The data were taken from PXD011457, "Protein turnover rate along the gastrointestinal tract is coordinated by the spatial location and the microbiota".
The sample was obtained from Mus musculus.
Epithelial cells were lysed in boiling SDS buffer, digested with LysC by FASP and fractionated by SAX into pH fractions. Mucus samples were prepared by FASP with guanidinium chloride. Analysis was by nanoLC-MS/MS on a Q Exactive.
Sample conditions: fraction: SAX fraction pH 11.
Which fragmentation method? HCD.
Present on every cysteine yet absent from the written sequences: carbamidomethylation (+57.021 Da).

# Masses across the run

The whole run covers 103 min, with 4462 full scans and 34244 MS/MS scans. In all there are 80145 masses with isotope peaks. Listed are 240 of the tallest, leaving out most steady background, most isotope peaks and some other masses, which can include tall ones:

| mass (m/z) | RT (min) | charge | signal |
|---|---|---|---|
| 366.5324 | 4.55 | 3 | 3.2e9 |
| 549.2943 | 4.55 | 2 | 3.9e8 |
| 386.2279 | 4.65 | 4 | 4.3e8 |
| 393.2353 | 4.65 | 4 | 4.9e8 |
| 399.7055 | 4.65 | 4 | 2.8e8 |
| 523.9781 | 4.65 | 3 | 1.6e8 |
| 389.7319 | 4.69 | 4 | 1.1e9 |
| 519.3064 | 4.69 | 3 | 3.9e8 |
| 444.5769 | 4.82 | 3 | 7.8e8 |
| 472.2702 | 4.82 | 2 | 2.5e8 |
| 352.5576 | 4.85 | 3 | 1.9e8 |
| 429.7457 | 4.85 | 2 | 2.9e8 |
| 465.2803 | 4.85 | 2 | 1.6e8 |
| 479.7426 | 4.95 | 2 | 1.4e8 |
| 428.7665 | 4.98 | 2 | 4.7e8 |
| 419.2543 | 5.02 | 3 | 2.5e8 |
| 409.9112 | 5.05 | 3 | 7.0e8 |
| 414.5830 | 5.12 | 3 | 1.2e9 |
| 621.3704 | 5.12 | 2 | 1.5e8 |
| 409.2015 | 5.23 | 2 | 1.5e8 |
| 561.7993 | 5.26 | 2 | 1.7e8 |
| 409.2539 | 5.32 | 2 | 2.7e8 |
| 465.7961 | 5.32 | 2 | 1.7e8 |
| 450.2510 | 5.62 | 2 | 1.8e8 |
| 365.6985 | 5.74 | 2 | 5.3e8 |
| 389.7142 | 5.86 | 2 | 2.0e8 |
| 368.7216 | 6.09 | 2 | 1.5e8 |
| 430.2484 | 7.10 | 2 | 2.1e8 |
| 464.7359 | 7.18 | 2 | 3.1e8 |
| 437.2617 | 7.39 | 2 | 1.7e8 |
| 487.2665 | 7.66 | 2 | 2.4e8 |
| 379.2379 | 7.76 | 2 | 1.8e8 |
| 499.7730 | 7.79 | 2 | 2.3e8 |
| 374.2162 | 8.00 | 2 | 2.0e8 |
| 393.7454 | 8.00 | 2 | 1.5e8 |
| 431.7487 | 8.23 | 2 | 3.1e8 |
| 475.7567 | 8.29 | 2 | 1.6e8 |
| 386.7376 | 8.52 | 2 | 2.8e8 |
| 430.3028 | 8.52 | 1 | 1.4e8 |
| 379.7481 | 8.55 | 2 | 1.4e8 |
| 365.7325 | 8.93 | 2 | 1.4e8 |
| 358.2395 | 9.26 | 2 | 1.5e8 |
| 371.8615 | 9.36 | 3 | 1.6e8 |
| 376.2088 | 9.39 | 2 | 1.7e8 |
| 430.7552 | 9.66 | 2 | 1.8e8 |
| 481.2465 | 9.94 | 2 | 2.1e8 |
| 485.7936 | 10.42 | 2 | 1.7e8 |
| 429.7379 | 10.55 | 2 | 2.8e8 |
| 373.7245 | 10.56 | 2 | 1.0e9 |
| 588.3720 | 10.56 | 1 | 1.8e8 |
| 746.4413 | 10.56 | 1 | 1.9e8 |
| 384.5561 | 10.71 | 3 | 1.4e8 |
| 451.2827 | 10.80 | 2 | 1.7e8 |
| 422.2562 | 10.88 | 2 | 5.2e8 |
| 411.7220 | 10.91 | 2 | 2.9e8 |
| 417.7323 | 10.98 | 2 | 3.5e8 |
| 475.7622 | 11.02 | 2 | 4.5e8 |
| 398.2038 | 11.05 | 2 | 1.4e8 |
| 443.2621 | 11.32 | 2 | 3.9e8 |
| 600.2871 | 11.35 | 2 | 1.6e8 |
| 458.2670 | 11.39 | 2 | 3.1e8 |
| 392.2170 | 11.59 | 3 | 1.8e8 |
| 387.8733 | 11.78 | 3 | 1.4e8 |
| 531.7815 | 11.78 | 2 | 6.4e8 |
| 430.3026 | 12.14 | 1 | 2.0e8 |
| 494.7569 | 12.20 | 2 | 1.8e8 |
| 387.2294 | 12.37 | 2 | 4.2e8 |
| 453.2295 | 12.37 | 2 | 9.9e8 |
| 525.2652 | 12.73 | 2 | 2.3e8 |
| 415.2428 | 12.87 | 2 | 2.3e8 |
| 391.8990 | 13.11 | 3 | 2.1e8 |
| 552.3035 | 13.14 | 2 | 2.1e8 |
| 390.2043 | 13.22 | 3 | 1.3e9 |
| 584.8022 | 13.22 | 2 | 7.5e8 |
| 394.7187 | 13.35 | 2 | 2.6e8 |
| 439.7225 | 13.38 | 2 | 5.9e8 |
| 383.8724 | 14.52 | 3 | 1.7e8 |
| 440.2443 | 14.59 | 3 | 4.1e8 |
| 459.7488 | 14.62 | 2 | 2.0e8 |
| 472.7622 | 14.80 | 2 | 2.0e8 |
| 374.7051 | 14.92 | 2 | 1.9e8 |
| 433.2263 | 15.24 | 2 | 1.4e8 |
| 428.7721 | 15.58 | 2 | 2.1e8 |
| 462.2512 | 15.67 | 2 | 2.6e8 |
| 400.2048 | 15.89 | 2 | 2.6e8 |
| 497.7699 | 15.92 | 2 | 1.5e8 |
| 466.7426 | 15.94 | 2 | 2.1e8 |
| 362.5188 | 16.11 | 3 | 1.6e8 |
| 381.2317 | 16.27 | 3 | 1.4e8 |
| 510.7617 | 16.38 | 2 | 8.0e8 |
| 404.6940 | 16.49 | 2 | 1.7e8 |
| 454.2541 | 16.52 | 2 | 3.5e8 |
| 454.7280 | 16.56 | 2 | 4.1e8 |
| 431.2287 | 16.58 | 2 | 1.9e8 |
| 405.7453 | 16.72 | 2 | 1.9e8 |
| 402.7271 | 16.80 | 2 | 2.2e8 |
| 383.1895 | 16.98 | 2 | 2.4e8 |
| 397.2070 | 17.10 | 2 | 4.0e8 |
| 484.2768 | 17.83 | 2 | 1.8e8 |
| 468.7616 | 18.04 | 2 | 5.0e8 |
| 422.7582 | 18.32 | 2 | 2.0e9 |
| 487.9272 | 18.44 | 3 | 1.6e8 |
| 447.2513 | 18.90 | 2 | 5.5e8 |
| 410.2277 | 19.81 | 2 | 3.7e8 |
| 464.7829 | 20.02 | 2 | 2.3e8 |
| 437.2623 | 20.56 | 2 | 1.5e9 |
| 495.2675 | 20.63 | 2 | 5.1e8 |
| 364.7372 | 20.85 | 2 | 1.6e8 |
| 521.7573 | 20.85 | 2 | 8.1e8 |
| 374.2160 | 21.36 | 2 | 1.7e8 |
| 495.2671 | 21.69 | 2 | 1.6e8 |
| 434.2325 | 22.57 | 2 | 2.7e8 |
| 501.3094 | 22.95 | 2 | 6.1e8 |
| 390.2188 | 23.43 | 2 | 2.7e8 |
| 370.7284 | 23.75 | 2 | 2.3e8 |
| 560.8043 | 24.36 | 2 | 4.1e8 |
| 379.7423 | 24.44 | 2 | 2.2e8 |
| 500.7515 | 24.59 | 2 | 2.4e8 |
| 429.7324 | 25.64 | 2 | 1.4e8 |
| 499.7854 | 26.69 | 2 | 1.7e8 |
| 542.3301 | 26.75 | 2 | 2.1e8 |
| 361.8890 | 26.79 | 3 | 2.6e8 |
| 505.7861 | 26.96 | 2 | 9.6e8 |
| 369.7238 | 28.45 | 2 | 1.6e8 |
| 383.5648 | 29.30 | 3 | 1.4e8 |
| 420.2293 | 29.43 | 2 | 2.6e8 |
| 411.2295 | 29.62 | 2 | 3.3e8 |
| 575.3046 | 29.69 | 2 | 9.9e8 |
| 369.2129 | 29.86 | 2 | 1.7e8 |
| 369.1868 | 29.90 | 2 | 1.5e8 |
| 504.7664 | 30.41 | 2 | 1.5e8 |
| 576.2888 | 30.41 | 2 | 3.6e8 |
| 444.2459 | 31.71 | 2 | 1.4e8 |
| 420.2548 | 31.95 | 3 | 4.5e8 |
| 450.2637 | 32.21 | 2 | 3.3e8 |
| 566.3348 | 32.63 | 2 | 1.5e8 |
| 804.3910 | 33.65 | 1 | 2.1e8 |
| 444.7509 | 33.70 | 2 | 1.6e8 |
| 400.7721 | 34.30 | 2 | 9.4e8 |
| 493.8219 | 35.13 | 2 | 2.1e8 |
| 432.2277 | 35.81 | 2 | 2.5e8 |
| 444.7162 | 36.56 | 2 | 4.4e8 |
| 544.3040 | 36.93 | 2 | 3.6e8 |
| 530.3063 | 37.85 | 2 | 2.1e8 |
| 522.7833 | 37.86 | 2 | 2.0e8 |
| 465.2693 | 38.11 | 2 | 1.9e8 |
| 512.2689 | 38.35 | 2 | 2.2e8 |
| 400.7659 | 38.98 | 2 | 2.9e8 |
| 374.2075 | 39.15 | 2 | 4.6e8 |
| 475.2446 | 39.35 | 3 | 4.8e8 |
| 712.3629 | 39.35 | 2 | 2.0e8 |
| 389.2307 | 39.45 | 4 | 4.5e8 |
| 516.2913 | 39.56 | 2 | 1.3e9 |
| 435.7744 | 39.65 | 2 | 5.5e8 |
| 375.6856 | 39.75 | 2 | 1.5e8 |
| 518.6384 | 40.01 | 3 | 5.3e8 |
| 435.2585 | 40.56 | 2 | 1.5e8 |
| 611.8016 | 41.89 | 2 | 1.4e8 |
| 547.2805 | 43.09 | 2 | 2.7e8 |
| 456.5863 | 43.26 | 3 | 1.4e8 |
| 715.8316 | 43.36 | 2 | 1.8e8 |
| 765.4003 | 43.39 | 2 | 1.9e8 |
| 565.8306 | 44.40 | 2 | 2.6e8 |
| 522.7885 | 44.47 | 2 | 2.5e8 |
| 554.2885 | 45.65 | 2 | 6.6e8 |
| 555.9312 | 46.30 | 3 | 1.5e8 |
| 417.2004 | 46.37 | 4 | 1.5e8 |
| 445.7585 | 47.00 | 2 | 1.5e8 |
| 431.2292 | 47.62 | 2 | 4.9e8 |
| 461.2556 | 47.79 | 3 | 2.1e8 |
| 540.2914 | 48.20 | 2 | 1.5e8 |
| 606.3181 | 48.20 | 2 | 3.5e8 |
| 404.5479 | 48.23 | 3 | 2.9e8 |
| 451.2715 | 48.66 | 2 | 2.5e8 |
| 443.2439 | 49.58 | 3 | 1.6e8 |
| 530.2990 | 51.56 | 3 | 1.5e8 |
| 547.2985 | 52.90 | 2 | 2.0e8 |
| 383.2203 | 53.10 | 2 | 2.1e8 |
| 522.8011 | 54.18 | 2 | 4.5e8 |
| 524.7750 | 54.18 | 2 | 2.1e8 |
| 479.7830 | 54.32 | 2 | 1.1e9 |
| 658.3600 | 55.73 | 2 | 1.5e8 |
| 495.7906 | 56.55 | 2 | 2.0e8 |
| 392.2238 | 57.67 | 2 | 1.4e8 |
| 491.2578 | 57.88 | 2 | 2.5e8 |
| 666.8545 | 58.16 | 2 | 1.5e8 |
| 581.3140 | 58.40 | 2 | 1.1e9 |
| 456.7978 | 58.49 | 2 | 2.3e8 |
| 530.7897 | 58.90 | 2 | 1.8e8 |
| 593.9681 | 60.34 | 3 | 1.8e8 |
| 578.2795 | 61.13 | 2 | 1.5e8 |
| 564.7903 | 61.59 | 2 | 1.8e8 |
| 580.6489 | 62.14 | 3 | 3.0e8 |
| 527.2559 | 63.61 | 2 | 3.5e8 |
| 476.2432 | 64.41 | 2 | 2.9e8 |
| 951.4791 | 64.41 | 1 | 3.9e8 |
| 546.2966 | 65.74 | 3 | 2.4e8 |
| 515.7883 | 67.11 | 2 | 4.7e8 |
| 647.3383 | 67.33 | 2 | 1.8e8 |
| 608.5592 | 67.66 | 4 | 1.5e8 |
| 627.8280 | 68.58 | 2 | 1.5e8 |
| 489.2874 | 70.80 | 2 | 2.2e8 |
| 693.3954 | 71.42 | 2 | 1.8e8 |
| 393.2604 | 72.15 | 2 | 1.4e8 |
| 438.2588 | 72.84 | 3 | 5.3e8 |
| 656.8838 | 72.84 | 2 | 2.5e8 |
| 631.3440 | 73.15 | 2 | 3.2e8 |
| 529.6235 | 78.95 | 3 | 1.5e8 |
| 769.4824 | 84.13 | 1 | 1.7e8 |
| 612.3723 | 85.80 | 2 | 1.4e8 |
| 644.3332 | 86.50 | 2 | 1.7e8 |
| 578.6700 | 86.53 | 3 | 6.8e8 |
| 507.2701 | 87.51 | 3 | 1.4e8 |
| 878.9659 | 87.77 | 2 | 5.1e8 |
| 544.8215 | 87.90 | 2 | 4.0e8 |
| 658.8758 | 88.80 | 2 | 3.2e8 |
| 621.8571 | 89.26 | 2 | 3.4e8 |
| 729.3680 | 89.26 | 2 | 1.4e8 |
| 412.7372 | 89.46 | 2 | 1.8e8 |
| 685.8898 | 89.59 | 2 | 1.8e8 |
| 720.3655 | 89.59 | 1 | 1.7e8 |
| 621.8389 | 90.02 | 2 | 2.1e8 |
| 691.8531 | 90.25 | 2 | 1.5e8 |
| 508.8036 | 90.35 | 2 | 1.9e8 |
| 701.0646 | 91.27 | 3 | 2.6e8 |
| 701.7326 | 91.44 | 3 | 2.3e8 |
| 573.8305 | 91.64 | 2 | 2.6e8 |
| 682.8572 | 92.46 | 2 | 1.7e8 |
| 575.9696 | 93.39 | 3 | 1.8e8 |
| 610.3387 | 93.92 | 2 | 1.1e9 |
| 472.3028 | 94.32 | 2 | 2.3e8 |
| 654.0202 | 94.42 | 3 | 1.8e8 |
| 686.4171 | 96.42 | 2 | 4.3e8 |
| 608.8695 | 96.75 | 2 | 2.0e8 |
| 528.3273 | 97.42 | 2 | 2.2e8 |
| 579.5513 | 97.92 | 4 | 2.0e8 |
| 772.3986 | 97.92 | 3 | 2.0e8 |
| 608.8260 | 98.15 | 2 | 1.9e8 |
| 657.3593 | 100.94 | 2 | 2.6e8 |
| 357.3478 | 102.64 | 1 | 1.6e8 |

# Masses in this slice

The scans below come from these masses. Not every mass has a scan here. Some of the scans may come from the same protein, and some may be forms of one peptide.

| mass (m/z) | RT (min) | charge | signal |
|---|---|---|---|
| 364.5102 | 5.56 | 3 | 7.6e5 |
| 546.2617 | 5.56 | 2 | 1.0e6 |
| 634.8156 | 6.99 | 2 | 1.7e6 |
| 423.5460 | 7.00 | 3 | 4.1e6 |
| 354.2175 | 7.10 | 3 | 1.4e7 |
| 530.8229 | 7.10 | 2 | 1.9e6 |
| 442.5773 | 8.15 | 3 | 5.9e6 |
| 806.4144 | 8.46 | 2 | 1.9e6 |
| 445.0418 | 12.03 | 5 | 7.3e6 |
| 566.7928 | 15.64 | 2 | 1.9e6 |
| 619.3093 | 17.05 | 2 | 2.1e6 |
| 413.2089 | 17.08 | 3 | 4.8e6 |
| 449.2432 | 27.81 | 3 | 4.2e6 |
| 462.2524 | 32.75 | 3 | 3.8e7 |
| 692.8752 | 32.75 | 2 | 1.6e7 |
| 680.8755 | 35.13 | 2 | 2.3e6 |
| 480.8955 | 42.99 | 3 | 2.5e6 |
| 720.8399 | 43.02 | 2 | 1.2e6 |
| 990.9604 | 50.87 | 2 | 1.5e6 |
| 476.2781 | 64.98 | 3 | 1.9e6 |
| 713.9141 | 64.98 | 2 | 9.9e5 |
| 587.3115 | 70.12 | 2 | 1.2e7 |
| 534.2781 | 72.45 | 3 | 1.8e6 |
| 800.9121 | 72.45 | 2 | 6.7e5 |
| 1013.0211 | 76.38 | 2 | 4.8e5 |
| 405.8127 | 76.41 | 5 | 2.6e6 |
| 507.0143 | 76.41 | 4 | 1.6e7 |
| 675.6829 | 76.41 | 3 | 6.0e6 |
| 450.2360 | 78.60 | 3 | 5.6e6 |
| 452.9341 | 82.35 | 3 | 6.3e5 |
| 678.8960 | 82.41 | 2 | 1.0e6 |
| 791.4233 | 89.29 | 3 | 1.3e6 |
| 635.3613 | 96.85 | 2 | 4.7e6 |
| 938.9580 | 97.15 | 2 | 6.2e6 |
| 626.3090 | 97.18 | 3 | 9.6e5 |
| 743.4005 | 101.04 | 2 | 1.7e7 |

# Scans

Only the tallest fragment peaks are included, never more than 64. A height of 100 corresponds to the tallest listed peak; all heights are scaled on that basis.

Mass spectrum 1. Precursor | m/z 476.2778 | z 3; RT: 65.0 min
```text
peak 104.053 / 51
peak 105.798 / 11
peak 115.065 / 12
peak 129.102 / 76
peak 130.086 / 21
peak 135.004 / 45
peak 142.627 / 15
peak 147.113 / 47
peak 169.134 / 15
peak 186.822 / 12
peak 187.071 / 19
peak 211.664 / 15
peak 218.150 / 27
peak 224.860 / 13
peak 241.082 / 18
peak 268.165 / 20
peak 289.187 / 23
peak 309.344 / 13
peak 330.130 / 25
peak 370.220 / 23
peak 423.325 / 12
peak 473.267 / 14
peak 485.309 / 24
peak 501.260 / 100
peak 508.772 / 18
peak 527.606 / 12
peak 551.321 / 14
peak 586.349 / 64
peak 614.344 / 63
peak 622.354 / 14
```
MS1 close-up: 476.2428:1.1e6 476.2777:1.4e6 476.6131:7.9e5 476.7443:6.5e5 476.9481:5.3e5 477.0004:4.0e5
Peak identities:
y1 +K 147.113
y2 +A 218.150
y3 +A 289.187
y5 +PV 485.309
b3 +RNV 370.220
b4 +M 501.260
b5 +I 614.344
y1-H2O 129.102
y1-NH3 130.086
a4 473.267
a5 586.349
int. PVA 268.165
Imm-M 104.053
Likeliest peptide: RNVMILTNPVAAK
Certainty: confident
Other candidates: none
Protein: Testin (Tes, P47226)

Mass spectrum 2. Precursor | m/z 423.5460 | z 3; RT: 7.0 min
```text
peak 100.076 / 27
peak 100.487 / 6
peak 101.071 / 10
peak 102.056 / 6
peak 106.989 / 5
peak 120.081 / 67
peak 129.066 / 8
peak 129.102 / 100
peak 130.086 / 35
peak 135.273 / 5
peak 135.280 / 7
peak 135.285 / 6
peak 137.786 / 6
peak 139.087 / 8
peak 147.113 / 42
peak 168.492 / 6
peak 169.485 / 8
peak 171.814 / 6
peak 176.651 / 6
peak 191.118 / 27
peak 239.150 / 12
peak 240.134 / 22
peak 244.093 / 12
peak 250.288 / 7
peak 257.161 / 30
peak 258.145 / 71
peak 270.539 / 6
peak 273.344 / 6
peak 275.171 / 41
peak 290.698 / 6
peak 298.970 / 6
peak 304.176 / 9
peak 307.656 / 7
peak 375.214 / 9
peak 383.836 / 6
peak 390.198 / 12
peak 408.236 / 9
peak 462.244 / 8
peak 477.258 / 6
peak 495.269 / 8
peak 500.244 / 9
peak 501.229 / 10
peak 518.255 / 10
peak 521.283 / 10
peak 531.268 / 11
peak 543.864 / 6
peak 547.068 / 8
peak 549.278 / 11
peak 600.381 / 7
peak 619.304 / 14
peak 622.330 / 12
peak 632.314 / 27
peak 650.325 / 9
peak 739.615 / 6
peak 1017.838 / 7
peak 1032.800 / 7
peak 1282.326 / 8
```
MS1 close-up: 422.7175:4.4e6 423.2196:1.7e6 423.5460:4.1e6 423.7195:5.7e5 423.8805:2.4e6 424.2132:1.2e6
Peak identities:
y1 +K 147.113
y2 +Q 275.171
y3 +D 390.198
y4 +Q 518.255
y5 +T 619.304
b3 +AFR 375.214
b4 +S 462.244
b5 +S 549.278
b6 +T 650.325
y1-H2O 129.102
y1-NH3 130.086
y2-H2O 257.161
y2-NH3 258.145
y4-H2O 500.244
y4-NH3 501.229
b5-H2O 531.268
b6-H2O 632.314
a2 191.118
a5 521.283
a6 622.330
int. QD 244.093
int. FR 304.176
Imm-Q 101.071
Imm-F 120.081
Likeliest peptide: AFRSSTTQDQK
Certainty: confident
Other candidates: none
Protein: Actin-binding protein WASF2 (Wasf2, Q8BH43)

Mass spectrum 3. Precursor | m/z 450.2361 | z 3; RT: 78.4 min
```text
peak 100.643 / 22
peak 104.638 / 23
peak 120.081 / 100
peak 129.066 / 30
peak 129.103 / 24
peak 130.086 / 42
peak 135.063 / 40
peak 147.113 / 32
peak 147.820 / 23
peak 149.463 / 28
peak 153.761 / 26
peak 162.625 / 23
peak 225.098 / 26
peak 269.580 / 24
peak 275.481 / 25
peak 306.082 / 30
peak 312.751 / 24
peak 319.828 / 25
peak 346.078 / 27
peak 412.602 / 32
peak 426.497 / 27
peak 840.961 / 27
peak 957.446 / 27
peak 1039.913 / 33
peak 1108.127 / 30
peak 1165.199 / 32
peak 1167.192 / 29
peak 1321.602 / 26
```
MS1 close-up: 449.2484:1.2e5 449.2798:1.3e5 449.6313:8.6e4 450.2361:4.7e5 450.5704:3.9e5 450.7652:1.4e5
Peak identities: none
Likeliest peptide: no reliable match

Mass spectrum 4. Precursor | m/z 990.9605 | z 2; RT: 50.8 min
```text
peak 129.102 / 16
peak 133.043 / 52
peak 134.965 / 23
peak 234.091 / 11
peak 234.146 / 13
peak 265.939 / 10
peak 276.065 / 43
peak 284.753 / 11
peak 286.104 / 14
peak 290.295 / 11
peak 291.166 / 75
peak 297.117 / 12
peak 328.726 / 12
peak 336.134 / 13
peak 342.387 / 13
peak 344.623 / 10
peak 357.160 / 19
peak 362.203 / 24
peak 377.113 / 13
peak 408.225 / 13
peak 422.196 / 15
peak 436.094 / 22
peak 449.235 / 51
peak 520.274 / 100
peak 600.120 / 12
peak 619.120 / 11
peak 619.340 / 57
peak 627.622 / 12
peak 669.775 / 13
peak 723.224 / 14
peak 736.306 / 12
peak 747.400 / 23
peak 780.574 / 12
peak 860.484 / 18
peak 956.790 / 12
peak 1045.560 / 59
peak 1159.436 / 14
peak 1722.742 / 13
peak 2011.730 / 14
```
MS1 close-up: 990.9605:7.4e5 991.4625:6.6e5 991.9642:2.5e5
Peak identities:
y2 +SK 234.146
y3 +G 291.166
y4 +A 362.203
y5 +S 449.235
y6 +A 520.274
y7 +V 619.340
y8 +Q 747.400
y9 +I 860.484
y12 +GGA 1045.560
y1-H2O 129.102
b3-H2O 357.160
int. CD 276.065
int. TCD 377.113
int. CDC 436.094
Imm-C(cam) 133.043
Likeliest peptide: LTCDCTGQGGAIQVASAGSK
Certainty: probable
Other candidates: none
Protein: Tumor necrosis factor receptor type 1-associated DEATH domain protein (Tradd, Q3U0V2)

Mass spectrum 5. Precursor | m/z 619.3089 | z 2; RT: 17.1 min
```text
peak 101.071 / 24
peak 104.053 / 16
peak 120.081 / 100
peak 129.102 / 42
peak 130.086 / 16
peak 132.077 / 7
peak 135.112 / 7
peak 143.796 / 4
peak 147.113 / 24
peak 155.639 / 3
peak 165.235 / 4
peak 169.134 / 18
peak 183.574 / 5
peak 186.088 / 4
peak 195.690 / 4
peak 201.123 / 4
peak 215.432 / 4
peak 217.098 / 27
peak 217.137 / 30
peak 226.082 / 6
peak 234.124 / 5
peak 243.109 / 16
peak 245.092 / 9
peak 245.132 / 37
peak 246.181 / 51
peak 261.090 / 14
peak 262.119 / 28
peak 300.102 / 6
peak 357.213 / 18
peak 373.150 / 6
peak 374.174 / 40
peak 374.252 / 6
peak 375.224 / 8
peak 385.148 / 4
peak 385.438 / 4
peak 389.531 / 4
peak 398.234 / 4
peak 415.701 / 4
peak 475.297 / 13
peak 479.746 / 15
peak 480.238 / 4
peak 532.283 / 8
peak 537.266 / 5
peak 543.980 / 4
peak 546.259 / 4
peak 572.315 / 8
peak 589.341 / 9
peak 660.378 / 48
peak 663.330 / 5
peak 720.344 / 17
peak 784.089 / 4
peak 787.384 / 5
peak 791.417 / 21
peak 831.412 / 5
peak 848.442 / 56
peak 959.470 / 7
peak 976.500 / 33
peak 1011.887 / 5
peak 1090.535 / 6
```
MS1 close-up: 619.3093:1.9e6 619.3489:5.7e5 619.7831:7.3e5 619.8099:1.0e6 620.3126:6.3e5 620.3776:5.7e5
Peak identities:
y1 +K 147.113
y3 +AR 374.252
y4 +T 475.297
y5 +N 589.341
y6 +A 660.378
y7 +M 791.417
y8 +G 848.442
y9 +Q 976.500
y10 +N 1090.535
b2 +FN 262.119
b10++ 546.259
y1-H2O 129.102
y1-NH3 130.086
y5-NH3 572.315
y8-NH3 831.412
y9-NH3 959.470
y9-H2O++ 479.746
y9-NH3++ 480.238
y10-NH3++ 537.266
b2-NH3 245.092
b3-NH3 373.150
a2 234.124
int. QG 186.088
int. NQ 243.109
Imm-Q 101.071
Imm-M 104.053
Imm-F 120.081
Likeliest peptide: FNQGMANTARK
Certainty: confident
Other candidates: none
Protein: Protein disulfide isomerase Creld2 (Creld2, Q9CYA0)

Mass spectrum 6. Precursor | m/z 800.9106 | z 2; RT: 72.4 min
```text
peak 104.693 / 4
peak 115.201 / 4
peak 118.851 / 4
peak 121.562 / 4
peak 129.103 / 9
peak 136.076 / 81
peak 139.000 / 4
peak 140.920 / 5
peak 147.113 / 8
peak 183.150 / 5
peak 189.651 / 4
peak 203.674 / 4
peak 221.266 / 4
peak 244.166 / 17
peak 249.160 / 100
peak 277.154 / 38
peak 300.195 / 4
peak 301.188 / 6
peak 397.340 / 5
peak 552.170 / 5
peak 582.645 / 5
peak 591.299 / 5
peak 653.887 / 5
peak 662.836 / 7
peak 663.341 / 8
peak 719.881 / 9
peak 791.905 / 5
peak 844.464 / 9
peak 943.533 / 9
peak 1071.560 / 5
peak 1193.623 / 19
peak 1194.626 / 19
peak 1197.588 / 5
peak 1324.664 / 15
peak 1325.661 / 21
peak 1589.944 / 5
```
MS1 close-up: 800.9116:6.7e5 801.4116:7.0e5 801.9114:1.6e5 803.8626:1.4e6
Peak identities:
y1 +K 147.113
y2 +P 244.166
y3 +G 301.188
y9 844.464
y10 +V 943.533
y12 +SY 1193.623
y13 +M 1324.664
y13++ 662.836
b2 +YI 277.154
y1-H2O 129.103
a2 249.160
precursor-H2O++ 791.905
Imm-Y 136.076
y13++ iso1 663.341
y12 iso1 1194.626
y13 iso1 1325.661
Likeliest peptide: YIMSYVSRVSGGGPK
Certainty: confident
Other candidates: none
Protein: Unconventional myosin-Ie (Myo1e, E9Q634)

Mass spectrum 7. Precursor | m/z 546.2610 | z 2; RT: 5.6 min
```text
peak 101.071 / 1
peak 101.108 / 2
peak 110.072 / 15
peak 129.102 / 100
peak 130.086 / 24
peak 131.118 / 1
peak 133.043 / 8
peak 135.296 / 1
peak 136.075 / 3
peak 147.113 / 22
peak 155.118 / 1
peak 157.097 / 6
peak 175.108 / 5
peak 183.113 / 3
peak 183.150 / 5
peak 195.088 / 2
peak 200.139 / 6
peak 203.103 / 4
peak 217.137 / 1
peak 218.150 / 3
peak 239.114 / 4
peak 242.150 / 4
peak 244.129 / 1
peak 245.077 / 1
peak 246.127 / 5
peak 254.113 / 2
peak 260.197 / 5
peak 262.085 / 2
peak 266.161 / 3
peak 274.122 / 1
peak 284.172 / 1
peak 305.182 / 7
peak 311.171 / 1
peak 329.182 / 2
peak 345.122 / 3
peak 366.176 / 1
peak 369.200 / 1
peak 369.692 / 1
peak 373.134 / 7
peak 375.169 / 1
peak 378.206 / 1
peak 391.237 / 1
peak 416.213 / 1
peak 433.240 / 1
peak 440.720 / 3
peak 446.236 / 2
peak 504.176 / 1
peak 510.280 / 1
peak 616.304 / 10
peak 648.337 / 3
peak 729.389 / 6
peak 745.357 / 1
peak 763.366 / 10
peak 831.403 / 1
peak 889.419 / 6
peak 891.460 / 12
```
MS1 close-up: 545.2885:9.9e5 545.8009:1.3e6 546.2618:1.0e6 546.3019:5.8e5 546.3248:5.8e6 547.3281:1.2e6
Peak identities:
y1 +K 147.113
y2 +H 284.172
y6 616.304
y7 +L 729.389
y8 +C 889.419
b2 +TT 203.103
y1-H2O 129.102
y1-NH3 130.086
y2-H2O 266.161
b3-H2O 345.122
a2 175.108
int. TCL 375.169
Imm-K 101.108
Imm-H 110.072
Imm-C(cam) 133.043
Likeliest peptide: TTCLASSSHK
Certainty: confident
Other candidates: none
Protein: UPF0688 protein C1orf174 homolog (Q80WR5)

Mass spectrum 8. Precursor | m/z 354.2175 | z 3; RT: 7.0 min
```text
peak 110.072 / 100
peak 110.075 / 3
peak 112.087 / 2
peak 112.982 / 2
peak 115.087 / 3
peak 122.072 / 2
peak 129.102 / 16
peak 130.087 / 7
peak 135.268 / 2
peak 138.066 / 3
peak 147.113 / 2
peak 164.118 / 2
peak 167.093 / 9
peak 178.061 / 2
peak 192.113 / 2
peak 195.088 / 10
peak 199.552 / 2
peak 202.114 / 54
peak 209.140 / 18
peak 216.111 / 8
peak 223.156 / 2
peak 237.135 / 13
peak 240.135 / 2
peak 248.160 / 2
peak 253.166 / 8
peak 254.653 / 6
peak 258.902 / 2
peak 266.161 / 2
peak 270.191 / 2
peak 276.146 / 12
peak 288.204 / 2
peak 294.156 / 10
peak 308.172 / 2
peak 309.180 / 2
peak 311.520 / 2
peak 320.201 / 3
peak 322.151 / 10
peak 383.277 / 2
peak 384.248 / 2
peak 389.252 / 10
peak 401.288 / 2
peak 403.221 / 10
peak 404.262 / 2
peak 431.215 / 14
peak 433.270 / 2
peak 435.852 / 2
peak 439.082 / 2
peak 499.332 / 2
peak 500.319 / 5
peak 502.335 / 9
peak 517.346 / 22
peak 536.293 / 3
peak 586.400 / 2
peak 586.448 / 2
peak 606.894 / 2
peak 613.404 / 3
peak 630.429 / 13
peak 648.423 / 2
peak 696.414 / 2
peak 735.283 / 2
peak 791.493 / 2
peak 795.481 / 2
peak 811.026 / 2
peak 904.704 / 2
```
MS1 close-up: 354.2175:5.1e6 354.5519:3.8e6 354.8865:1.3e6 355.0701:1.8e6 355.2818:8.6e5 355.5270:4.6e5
Peak identities:
y1 +K 147.113
y2 +T 248.160
y3 +R 404.262
y4 +L 517.346
y5 +L 630.429
y6++ +H 384.248
b2 +HV 237.135
b3 +G 294.156
b4 +H 431.215
b4++ 216.111
y1-H2O 129.102
y1-NH3 130.087
y4-H2O 499.332
y4-NH3 500.319
y5-NH3 613.404
b3-H2O 276.146
b7-H2O 795.481
a2 209.140
a3 266.161
a4 403.221
int. GH-CO 167.093
int. GH 195.088
int. LR 270.191
int. GHL 308.172
int. LLR 383.277
Imm-H 110.072
Imm-R-NH3 112.087
Likeliest peptide: HVGHLLRTK
Certainty: confident
Other candidates: none
Protein: Glutathione synthetase (Gss, P51855)

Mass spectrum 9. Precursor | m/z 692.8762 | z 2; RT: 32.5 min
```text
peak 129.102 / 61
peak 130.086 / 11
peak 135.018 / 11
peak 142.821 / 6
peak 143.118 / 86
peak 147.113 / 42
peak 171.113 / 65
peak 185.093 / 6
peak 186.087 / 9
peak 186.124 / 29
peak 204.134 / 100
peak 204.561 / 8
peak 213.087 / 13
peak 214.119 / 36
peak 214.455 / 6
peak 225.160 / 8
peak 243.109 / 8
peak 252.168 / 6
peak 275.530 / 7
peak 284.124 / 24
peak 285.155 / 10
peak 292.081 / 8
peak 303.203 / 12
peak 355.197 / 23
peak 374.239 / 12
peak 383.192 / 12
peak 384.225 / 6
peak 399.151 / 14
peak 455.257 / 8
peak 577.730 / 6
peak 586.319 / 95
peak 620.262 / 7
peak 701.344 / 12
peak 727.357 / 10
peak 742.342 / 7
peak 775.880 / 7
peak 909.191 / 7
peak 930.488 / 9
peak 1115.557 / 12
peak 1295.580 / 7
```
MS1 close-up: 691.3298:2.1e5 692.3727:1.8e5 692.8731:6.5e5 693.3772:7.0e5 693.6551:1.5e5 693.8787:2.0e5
Peak identities:
y1 +K 147.113
y2 +G 204.134
y3 +V 303.203
y4 +A 374.239
y6 +PD 586.319
y7 +D 701.344
y9 +TK 930.488
b2 +GI 171.113
b4 +VN 384.225
b5 +A 455.257
y1-H2O 129.102
y1-NH3 130.086
y2-H2O 186.124
b3-H2O 252.168
a2 143.118
int. DP-CO 185.093
int. NA 186.087
int. DP 213.087
int. VN 214.119
int. PDA 284.124
int. VNA 285.155
int. PDAV 383.192
int. DPDA 399.151
Likeliest peptide: GIVNATKDPDAVGK
Certainty: confident
Other candidates: none
Protein: NADH dehydrogenase [ubiquinone] 1 alpha subcomplex subunit 9, mitochondrial (Ndufa9, Q9DC69)

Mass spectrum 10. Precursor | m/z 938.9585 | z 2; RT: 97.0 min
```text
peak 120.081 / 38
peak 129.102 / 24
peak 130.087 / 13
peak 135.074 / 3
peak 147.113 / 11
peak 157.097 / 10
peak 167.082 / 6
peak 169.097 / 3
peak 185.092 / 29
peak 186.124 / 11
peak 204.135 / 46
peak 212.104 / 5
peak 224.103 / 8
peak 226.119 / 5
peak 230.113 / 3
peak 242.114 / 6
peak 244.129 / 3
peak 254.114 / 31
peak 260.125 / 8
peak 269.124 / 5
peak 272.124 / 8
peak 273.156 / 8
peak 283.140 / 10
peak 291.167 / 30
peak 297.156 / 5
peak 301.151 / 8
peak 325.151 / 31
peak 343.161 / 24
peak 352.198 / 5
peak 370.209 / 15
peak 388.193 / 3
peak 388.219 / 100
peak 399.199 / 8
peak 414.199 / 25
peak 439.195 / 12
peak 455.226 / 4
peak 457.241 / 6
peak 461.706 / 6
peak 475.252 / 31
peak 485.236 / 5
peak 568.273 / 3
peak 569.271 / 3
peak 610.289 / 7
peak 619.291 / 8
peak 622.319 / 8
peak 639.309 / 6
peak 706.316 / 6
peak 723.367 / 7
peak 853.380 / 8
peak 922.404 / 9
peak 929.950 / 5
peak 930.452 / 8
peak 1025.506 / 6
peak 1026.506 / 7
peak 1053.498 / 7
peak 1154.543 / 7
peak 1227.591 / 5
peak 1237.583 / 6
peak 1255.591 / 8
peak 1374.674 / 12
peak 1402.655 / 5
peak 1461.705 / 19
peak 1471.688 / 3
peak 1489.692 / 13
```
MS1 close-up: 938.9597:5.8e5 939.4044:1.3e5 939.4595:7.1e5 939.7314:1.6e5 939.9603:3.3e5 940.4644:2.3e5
Peak identities:
y1 +K 147.113
y2 +G 204.135
y3 +S 291.167
y4 +P 388.219
y5 +S 475.252
y6 +F 622.319
y7 +T 723.367
b3 +(+42.01)-AER 399.199
b6 +GYS 706.316
b7 +F 853.380
b9 +SL 1053.498
b10 +T 1154.543
b11 +T 1255.591
b12 +F 1402.655
b13 +S 1489.692
y1-H2O 129.102
y1-NH3 130.087
y2-H2O 186.124
y3-H2O 273.156
y4-H2O 370.209
y5-H2O 457.241
y14-NH3 1461.705
b4-NH3 439.195
b8-H2O 922.404
b8-H2O++ 461.706
b11-H2O 1237.583
b13-H2O 1471.688
a9 1025.506
a12 1374.674
precursor-H2O++ 929.950
precursor-NH3++ 930.452
int. SP-CO 157.097
int. SP-H2O 167.082
int. SP 185.092
int. PSG-H2O 224.103
int. PSG 242.114
int. SPS-H2O 254.114
int. SPS 272.124
Imm-F 120.081
a9 iso1 1026.506
Likeliest peptide: (+42.01)-AERGYSFSLTTFSPSGK
Certainty: confident
Other candidates: none
Protein: Proteasome subunit alpha type-2 (Psma2, P49722)

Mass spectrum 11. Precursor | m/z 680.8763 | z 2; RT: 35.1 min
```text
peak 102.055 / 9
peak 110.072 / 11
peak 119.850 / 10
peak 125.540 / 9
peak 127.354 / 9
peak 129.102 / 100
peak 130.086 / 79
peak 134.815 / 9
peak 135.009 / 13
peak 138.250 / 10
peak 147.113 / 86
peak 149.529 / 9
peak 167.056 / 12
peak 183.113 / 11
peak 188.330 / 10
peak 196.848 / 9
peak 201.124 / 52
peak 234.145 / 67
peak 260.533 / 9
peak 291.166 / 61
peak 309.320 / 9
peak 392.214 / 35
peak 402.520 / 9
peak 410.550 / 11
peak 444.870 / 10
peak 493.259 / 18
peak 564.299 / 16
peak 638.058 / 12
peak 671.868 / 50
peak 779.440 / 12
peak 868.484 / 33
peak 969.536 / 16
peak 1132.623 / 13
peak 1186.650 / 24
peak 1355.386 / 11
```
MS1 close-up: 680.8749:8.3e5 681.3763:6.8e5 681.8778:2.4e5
Peak identities:
y1 +K 147.113
y2 +S 234.145
y3 +G 291.166
y4 +T 392.214
y5 +T 493.259
y6 +A 564.299
y11 1132.623
b8 868.484
b9 +T 969.536
y1-H2O 129.102
y1-NH3 130.086
b7-H2O 779.440
a1 102.055
a2 201.124
precursor-H2O++ 671.868
Likeliest peptide: EVAERLVATTGSK
Certainty: confident
Other candidates: none
Protein: Dimethyladenosine transferase 1, mitochondrial (Tfb1m, Q8JZM0)

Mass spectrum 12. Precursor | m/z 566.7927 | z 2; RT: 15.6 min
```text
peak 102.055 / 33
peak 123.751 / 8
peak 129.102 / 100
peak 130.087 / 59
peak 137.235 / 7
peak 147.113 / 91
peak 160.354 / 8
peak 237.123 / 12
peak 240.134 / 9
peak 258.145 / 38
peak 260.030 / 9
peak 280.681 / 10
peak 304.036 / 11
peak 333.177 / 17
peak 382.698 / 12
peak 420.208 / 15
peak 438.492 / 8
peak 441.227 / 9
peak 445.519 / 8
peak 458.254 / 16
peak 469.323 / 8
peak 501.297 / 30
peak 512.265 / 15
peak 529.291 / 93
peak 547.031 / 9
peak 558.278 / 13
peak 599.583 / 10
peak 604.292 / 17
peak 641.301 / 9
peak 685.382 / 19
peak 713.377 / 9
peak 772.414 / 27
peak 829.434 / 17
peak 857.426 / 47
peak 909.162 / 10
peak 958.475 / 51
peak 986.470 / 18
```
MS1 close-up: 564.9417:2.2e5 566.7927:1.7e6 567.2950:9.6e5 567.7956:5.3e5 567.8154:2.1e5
Peak identities:
y1 +K 147.113
y3 +GE 333.177
y4 +S 420.208
y6 +PS 604.292
b4 458.254
b5 +A 529.291
b7 +PS 713.377
b9 +SG 857.426
b10 +E 986.470
y1-H2O 129.102
y1-NH3 130.087
y2-H2O 258.145
b4-NH3 441.227
b5-NH3 512.265
a5 501.297
a7 685.382
a9 829.434
a10 958.475
precursor-NH3++ 558.278
Imm-E 102.055
Likeliest peptide: RMGLAPSSGEK
Certainty: confident
Other candidates: none
Protein: E3 ubiquitin-protein ligase DTX3L (Dtx3l, Q3UIR3)

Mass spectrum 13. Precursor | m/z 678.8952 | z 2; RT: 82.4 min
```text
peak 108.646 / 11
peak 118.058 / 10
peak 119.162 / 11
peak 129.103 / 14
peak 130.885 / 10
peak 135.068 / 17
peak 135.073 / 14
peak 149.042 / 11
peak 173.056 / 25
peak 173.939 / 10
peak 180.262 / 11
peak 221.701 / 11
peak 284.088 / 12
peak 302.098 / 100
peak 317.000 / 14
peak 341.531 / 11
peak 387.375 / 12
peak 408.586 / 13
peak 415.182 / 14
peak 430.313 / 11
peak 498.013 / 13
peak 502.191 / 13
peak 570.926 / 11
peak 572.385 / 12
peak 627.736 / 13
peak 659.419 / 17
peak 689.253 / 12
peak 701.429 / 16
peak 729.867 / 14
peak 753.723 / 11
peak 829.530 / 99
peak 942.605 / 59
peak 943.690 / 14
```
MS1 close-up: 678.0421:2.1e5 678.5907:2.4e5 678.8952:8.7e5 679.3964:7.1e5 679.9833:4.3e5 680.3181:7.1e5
Peak identities:
y5 572.385
y6 +S 659.419
y8 +GL 829.530
y9 +I 942.605
b2 +DG 173.056
b3 +E 302.098
b4 +I 415.182
y1-H2O 129.103
b3-H2O 284.088
Likeliest peptide: DGEIIGLSGRVLK
Certainty: confident
Other candidates: none
Protein: Tripeptidyl-peptidase 2 (Tpp2, Q64514)

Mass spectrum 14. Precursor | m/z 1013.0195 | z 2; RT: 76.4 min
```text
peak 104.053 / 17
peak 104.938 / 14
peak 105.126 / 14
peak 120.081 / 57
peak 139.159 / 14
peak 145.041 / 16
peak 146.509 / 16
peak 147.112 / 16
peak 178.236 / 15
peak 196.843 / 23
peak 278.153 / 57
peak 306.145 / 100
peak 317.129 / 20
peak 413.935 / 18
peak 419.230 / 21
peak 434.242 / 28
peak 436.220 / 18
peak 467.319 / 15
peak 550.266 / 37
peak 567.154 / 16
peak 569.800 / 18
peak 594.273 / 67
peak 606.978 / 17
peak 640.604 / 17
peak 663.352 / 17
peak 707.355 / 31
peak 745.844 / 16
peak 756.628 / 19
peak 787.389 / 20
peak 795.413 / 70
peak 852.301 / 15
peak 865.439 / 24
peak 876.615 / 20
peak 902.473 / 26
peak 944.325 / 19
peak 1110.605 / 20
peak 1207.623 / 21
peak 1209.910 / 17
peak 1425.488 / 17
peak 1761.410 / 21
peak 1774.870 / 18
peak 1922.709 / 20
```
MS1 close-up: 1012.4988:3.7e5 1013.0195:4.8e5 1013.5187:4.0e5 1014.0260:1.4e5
Peak identities:
y1 +K 147.112
y2 +M 278.153
y4 +AS 436.220
y5 +N 550.266
y6 +L 663.352
b8 902.473
b10++ +HV 569.800
b14++ 795.413
b11-H2O 1207.623
b16-H2O++ 865.439
Imm-M 104.053
Imm-F 120.081
Likeliest peptide: EAGVERFIHVSHLNASMK
Certainty: probable
Other candidates: none
Protein: NADH dehydrogenase [ubiquinone] 1 alpha subcomplex subunit 9, mitochondrial (Ndufa9, Q9DC69)

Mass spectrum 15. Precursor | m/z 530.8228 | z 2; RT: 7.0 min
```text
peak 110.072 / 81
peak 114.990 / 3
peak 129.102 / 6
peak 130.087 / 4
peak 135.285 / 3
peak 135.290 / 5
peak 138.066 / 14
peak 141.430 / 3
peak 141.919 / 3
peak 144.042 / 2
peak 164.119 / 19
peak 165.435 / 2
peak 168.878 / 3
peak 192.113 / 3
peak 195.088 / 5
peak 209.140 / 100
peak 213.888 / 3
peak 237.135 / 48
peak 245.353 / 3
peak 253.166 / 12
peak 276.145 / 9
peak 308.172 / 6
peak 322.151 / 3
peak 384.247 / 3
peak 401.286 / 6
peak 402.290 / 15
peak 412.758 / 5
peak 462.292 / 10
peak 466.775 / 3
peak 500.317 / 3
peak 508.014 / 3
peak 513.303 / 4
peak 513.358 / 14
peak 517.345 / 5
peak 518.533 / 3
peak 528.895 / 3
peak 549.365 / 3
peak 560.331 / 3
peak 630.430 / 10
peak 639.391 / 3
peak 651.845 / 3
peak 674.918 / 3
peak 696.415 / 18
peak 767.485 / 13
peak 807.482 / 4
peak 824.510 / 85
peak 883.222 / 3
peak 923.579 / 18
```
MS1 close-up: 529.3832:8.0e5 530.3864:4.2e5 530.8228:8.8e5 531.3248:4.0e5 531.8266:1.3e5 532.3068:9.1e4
Same neutral mass as scan 8, in a different charge state and at about the same time. Shared peaks include scan 8's b2, y4, y5 and y6++.
Peak identities:
y4 517.345
y5 +L 630.430
y6 +H 767.485
y6++ 384.247
y7 +G 824.510
y7++ 412.758
y8 +V 923.579
y8++ 462.292
b2 +HV 237.135
y1-H2O 129.102
y1-NH3 130.087
y4-NH3 500.317
y7-NH3 807.482
b3-H2O 276.145
a2 209.140
int. GH 195.088
int. GHL 308.172
Imm-H 110.072
Likeliest peptide: HVGHLLRTK
Certainty: confident
Other candidates: none
Protein: Glutathione synthetase (Gss, P51855)

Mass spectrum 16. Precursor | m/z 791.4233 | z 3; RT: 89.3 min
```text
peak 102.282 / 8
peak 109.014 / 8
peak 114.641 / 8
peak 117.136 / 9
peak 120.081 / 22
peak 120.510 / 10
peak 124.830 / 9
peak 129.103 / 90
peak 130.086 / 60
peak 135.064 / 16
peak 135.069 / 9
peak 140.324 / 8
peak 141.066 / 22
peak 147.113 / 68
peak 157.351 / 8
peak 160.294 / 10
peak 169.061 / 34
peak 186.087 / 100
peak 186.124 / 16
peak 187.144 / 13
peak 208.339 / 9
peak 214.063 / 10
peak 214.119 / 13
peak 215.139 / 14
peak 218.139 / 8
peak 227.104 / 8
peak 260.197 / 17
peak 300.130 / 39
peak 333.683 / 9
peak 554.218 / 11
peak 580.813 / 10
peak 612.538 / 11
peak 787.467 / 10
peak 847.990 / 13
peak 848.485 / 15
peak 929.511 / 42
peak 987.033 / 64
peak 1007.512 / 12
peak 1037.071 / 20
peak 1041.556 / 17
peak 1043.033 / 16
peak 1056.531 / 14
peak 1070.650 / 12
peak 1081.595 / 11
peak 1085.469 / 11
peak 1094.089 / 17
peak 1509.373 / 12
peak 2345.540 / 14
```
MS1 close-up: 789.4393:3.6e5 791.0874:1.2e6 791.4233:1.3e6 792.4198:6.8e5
Peak identities:
y1 +K 147.113
y2 +I 260.197
y15++ 847.990
y16++ +Y 929.511
y17++ +D 987.033
b2 +AN 186.087
b3 +N 300.130
b19++ 1056.531
y1-H2O 129.103
y1-NH3 130.086
b2-NH3 169.061
int. NV-CO 186.124
int. NV 214.119
y15++ iso1 848.485
Likeliest peptide: ANNVDYTVHSVRRALENTAIK at M+1
Certainty: probable
Other candidates: none
Protein: Tripeptidyl-peptidase 2 (Tpp2, Q64514)

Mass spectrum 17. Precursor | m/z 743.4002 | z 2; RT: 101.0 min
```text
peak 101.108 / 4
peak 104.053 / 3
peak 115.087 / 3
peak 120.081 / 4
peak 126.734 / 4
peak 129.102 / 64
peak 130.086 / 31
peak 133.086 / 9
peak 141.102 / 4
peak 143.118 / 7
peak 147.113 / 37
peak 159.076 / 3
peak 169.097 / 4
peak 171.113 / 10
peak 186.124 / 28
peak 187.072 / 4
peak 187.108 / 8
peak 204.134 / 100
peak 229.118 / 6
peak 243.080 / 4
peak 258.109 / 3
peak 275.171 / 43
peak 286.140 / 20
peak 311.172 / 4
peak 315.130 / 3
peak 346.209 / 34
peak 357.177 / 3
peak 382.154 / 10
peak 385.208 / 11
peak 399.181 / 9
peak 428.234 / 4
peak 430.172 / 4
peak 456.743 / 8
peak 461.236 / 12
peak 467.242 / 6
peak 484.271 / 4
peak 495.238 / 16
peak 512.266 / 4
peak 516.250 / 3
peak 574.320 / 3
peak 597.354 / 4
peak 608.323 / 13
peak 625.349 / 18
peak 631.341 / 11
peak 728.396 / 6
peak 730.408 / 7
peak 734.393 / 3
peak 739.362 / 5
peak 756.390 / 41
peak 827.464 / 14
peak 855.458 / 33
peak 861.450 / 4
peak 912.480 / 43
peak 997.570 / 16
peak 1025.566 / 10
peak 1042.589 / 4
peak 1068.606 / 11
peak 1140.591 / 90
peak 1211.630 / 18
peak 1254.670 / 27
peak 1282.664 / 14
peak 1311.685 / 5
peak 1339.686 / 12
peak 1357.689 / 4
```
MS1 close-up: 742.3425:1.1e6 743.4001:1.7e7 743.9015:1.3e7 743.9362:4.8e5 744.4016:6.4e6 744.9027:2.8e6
Peak identities:
y1 +K 147.113
y2 +G 204.134
y3 +A 275.171
y4 +A 346.209
y5 +D 461.236
y6 +L 574.320
y7 +G 631.341
y8 +V 730.408
y9 +M 861.450
b2 +(-17.03)-QM 243.080
b3 +R 399.181
b4 +I 512.266
b5 +L 625.349
b6 +M 756.390
b7 +V 855.458
b7++ 428.234
b8 +G 912.480
b8++ 456.743
b9 +L 1025.566
b10 +D 1140.591
b11 +A 1211.630
b12 +A 1282.664
b13 +G 1339.686
y1-H2O 129.102
y1-NH3 130.086
y2-H2O 186.124
y2-NH3 187.108
b3-NH3 382.154
b4-NH3 495.238
b5-NH3 608.323
b6-NH3 739.362
a4 484.271
a5 597.354
a6 728.396
a7 827.464
a9 997.570
a12 1254.670
a13 1311.685
precursor-H2O++ 734.393
int. GL-CO 143.118
int. DA-CO 159.076
int. GL 171.113
int. DA 187.072
int. LD 229.118
int. DAA 258.109
int. GLD 286.140
int. DAAG 315.130
int. GLDA 357.177
int. VGLD 385.208
Imm-K 101.108
Imm-M 104.053
Likeliest peptide: (-17.03)-QMRILMVGLDAAGK
Certainty: confident
Other candidates: none
Protein: ADP-ribosylation factor 4 (Arf4, P61750) (or a close relative)

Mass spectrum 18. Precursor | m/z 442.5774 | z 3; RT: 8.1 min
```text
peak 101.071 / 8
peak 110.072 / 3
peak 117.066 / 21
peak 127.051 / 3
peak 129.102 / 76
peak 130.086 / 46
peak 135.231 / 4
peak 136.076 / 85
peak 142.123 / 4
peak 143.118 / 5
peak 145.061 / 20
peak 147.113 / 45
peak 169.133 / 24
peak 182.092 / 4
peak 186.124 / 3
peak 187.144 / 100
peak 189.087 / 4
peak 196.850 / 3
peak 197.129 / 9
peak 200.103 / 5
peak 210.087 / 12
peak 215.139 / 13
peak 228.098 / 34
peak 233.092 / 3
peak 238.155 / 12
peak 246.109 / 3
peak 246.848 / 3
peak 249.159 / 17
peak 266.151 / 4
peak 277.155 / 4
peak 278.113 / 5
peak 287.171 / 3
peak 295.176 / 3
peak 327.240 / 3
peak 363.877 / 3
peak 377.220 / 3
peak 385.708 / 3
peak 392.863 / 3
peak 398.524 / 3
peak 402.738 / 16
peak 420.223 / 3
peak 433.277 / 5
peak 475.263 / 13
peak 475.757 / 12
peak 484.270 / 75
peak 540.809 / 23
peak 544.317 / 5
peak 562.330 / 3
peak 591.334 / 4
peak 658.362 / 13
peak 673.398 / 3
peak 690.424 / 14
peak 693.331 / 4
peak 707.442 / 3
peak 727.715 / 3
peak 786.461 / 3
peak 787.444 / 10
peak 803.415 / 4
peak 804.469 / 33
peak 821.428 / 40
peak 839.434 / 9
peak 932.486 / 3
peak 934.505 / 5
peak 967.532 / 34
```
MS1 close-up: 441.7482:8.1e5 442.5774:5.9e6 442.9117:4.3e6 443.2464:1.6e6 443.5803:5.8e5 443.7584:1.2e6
Peak identities:
y1 +K 147.113
y4 +TGK 433.277
y6 +TR 690.424
y7 +N 804.469
y7++ 402.738
y8 +Y 967.532
y8++ 484.270
y9++ +I 540.809
y10++ +T 591.334
b2 +GS 145.061
b3 +T 246.109
y1-H2O 129.102
y1-NH3 130.086
y6-NH3 673.398
y7-H2O 786.461
y7-NH3 787.444
y8-H2O++ 475.263
y8-NH3++ 475.757
b2-H2O 127.051
b3-H2O 228.098
a2 117.066
int. GK 186.124
int. TI-CO 187.144
int. ST 189.087
int. TI-H2O 197.129
int. TI 215.139
int. IY-CO 249.159
int. IY 277.155
int. YN 278.113
int. TGK 287.171
Imm-Y 136.076
Likeliest peptide: GSTIYNTRTGKK
Certainty: confident
Other candidates: none
Protein: Elongation factor G, mitochondrial (Gfm1, Q8K0D5)

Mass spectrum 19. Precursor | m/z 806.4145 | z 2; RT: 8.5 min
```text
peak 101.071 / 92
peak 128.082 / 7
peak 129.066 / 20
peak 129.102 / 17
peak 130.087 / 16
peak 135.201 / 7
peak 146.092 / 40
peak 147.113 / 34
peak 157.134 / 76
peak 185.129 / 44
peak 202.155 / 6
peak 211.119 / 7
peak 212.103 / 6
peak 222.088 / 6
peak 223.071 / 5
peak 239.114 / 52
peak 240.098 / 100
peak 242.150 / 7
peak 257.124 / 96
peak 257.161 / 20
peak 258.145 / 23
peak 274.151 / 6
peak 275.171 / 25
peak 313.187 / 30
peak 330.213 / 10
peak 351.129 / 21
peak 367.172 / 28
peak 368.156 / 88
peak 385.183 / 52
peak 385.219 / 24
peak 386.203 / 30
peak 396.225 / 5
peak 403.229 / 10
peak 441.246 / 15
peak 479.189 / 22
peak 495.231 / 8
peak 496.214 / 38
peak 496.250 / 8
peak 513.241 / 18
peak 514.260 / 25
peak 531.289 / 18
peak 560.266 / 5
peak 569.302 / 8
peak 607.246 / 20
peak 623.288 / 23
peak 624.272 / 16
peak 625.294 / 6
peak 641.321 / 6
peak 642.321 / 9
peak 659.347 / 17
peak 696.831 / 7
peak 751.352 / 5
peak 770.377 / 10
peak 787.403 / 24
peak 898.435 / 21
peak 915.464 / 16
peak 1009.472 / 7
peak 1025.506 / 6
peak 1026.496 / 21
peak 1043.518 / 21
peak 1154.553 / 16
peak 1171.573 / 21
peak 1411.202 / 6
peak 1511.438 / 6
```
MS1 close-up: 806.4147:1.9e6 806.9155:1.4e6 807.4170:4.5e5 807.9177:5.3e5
Peak identities:
y1 +K 147.113
y2 +Q 275.171
y3 +Q 403.229
y4 +Q 531.289
y5 +Q 659.347
y6 +Q 787.403
y7 +Q 915.464
y8 +Q 1043.518
y9 +Q 1171.573
b2 +AL 185.129
b3 +Q 313.187
b4 +Q 441.246
b5 +Q 569.302
y1-H2O 129.102
y1-NH3 130.087
y2-H2O 257.161
y2-NH3 258.145
y3-H2O 385.219
y3-NH3 386.203
y4-NH3 514.260
y5-NH3 642.321
y6-NH3 770.377
y7-NH3 898.435
y8-NH3 1026.496
y9-NH3 1154.553
a2 157.134
int. QQQ 385.183
int. QQQQ 513.241
Imm-Q 101.071
Likeliest peptide: ALQQQQQQQQQQK
Certainty: confident
Other candidates: none
Protein: GRB10-interacting GYF protein 2 (Gigyf2, Q6Y7W8)

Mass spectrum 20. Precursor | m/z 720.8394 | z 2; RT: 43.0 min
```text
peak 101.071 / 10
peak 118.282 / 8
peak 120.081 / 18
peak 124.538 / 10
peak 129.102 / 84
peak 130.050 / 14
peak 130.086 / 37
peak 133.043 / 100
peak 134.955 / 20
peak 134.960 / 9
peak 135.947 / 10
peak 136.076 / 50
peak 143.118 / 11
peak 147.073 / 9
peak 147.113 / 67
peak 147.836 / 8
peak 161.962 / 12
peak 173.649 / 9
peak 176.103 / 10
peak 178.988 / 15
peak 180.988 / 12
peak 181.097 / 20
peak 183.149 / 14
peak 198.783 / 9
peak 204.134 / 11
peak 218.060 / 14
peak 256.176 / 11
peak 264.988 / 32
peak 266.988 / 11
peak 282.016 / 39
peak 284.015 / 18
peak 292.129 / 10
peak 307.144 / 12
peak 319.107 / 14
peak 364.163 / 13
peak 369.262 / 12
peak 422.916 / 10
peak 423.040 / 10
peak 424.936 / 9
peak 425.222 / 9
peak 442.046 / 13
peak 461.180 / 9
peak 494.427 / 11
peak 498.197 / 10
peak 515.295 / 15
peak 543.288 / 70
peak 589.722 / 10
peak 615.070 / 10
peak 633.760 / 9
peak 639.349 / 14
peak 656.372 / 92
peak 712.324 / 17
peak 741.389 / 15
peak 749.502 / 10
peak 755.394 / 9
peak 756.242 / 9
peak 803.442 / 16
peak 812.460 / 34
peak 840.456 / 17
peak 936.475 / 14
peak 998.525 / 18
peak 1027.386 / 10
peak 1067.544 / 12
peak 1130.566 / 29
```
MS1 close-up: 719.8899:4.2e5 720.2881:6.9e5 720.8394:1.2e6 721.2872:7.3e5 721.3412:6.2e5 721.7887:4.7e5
Peak identities:
y1 +K 147.113
y2 +C 307.144
y3 +G 364.163
b2 +RV 256.176
b3 +L 369.262
b6 +TAD 656.372
b7 +F 803.442
y1-H2O 129.102
y1-NH3 130.086
y4-NH3 461.180
b6-NH3 639.349
precursor-NH3++ 712.324
Imm-F 120.081
Imm-C(cam) 133.043
Likeliest peptide: RVLTADFCNGCK
Certainty: confident
Other candidates: none
Protein: Uncharacterized aarF domain-containing protein kinase 5 (Adck5, Q80V03)

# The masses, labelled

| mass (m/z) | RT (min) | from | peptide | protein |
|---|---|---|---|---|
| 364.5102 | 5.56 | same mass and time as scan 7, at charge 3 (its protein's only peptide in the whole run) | TTCLASSSHK | UPF0688 protein C1orf174 homolog (Q80WR5) (rests on one peptide) |
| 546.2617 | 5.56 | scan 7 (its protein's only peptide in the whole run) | TTCLASSSHK | UPF0688 protein C1orf174 homolog (Q80WR5) (rests on one peptide) |
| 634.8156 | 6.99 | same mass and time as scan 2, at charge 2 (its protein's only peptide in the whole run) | AFRSSTTQDQK | Wasf2 (rests on one peptide) |
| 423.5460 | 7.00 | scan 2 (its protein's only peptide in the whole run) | AFRSSTTQDQK | Wasf2 (rests on one peptide) |
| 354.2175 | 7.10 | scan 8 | HVGHLLRTK | Gss |
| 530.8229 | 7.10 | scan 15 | HVGHLLRTK | Gss |
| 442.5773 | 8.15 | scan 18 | GSTIYNTRTGKK | Gfm1 |
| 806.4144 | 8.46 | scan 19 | ALQQQQQQQQQQK | Gigyf2 |
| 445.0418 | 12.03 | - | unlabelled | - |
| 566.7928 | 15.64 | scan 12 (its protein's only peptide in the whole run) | RMGLAPSSGEK | Dtx3l (rests on one peptide) |
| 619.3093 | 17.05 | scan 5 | FNQGMANTARK | Creld2 |
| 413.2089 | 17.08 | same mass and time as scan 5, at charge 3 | FNQGMANTARK | Creld2 |
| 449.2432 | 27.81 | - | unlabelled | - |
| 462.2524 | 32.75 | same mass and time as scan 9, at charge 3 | GIVNATKDPDAVGK | Ndufa9 |
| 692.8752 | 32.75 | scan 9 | GIVNATKDPDAVGK | Ndufa9 |
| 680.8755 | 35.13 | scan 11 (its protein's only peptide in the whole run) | EVAERLVATTGSK | Tfb1m (rests on one peptide) |
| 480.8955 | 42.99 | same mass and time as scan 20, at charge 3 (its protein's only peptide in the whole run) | RVLTADFCNGCK | Adck5 (rests on one peptide) |
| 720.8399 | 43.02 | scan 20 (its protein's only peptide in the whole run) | RVLTADFCNGCK | Adck5 (rests on one peptide) |
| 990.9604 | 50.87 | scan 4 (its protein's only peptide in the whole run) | LTCDCTGQGGAIQVASAGSK | Tradd (rests on one peptide) |
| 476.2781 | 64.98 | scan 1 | RNVMILTNPVAAK | Tes |
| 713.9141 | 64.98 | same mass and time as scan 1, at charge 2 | RNVMILTNPVAAK | Tes |
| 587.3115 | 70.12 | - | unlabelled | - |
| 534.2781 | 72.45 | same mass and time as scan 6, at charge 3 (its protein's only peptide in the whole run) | YIMSYVSRVSGGGPK | Myo1e (rests on one peptide) |
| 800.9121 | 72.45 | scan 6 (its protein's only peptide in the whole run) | YIMSYVSRVSGGGPK | Myo1e (rests on one peptide) |
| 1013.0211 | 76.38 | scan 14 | EAGVERFIHVSHLNASMK | Ndufa9 |
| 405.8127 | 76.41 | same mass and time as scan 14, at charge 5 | EAGVERFIHVSHLNASMK | Ndufa9 |
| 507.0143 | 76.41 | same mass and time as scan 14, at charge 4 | EAGVERFIHVSHLNASMK | Ndufa9 |
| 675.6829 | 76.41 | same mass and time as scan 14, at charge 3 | EAGVERFIHVSHLNASMK | Ndufa9 |
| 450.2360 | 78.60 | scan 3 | unlabelled | - |
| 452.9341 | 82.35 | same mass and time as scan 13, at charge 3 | DGEIIGLSGRVLK | Tpp2 |
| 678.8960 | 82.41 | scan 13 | DGEIIGLSGRVLK | Tpp2 |
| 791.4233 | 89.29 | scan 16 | ANNVDYTVHSVRRALENTAIK at M+1 | Tpp2 |
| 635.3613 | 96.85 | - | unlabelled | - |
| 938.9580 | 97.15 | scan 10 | (+42.01)-AERGYSFSLTTFSPSGK | Psma2 |
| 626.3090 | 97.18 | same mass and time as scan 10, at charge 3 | (+42.01)-AERGYSFSLTTFSPSGK | Psma2 |
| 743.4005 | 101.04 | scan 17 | (-17.03)-QMRILMVGLDAAGK | Arf4 (or a close relative) |

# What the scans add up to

- Scans 9 and 14: 2 peptides of NADH dehydrogenase [ubiquinone] 1 alpha subcomplex subunit 9, mitochondrial (Ndufa9, Q9DC69). These scans cover residues 158-175 and 248-261 of its 377 residues.
- Scans 13 and 16: 2 peptides of Tripeptidyl-peptidase 2 (Tpp2, Q64514). These scans cover residues 86-98 and 468-488 of its 1262 residues.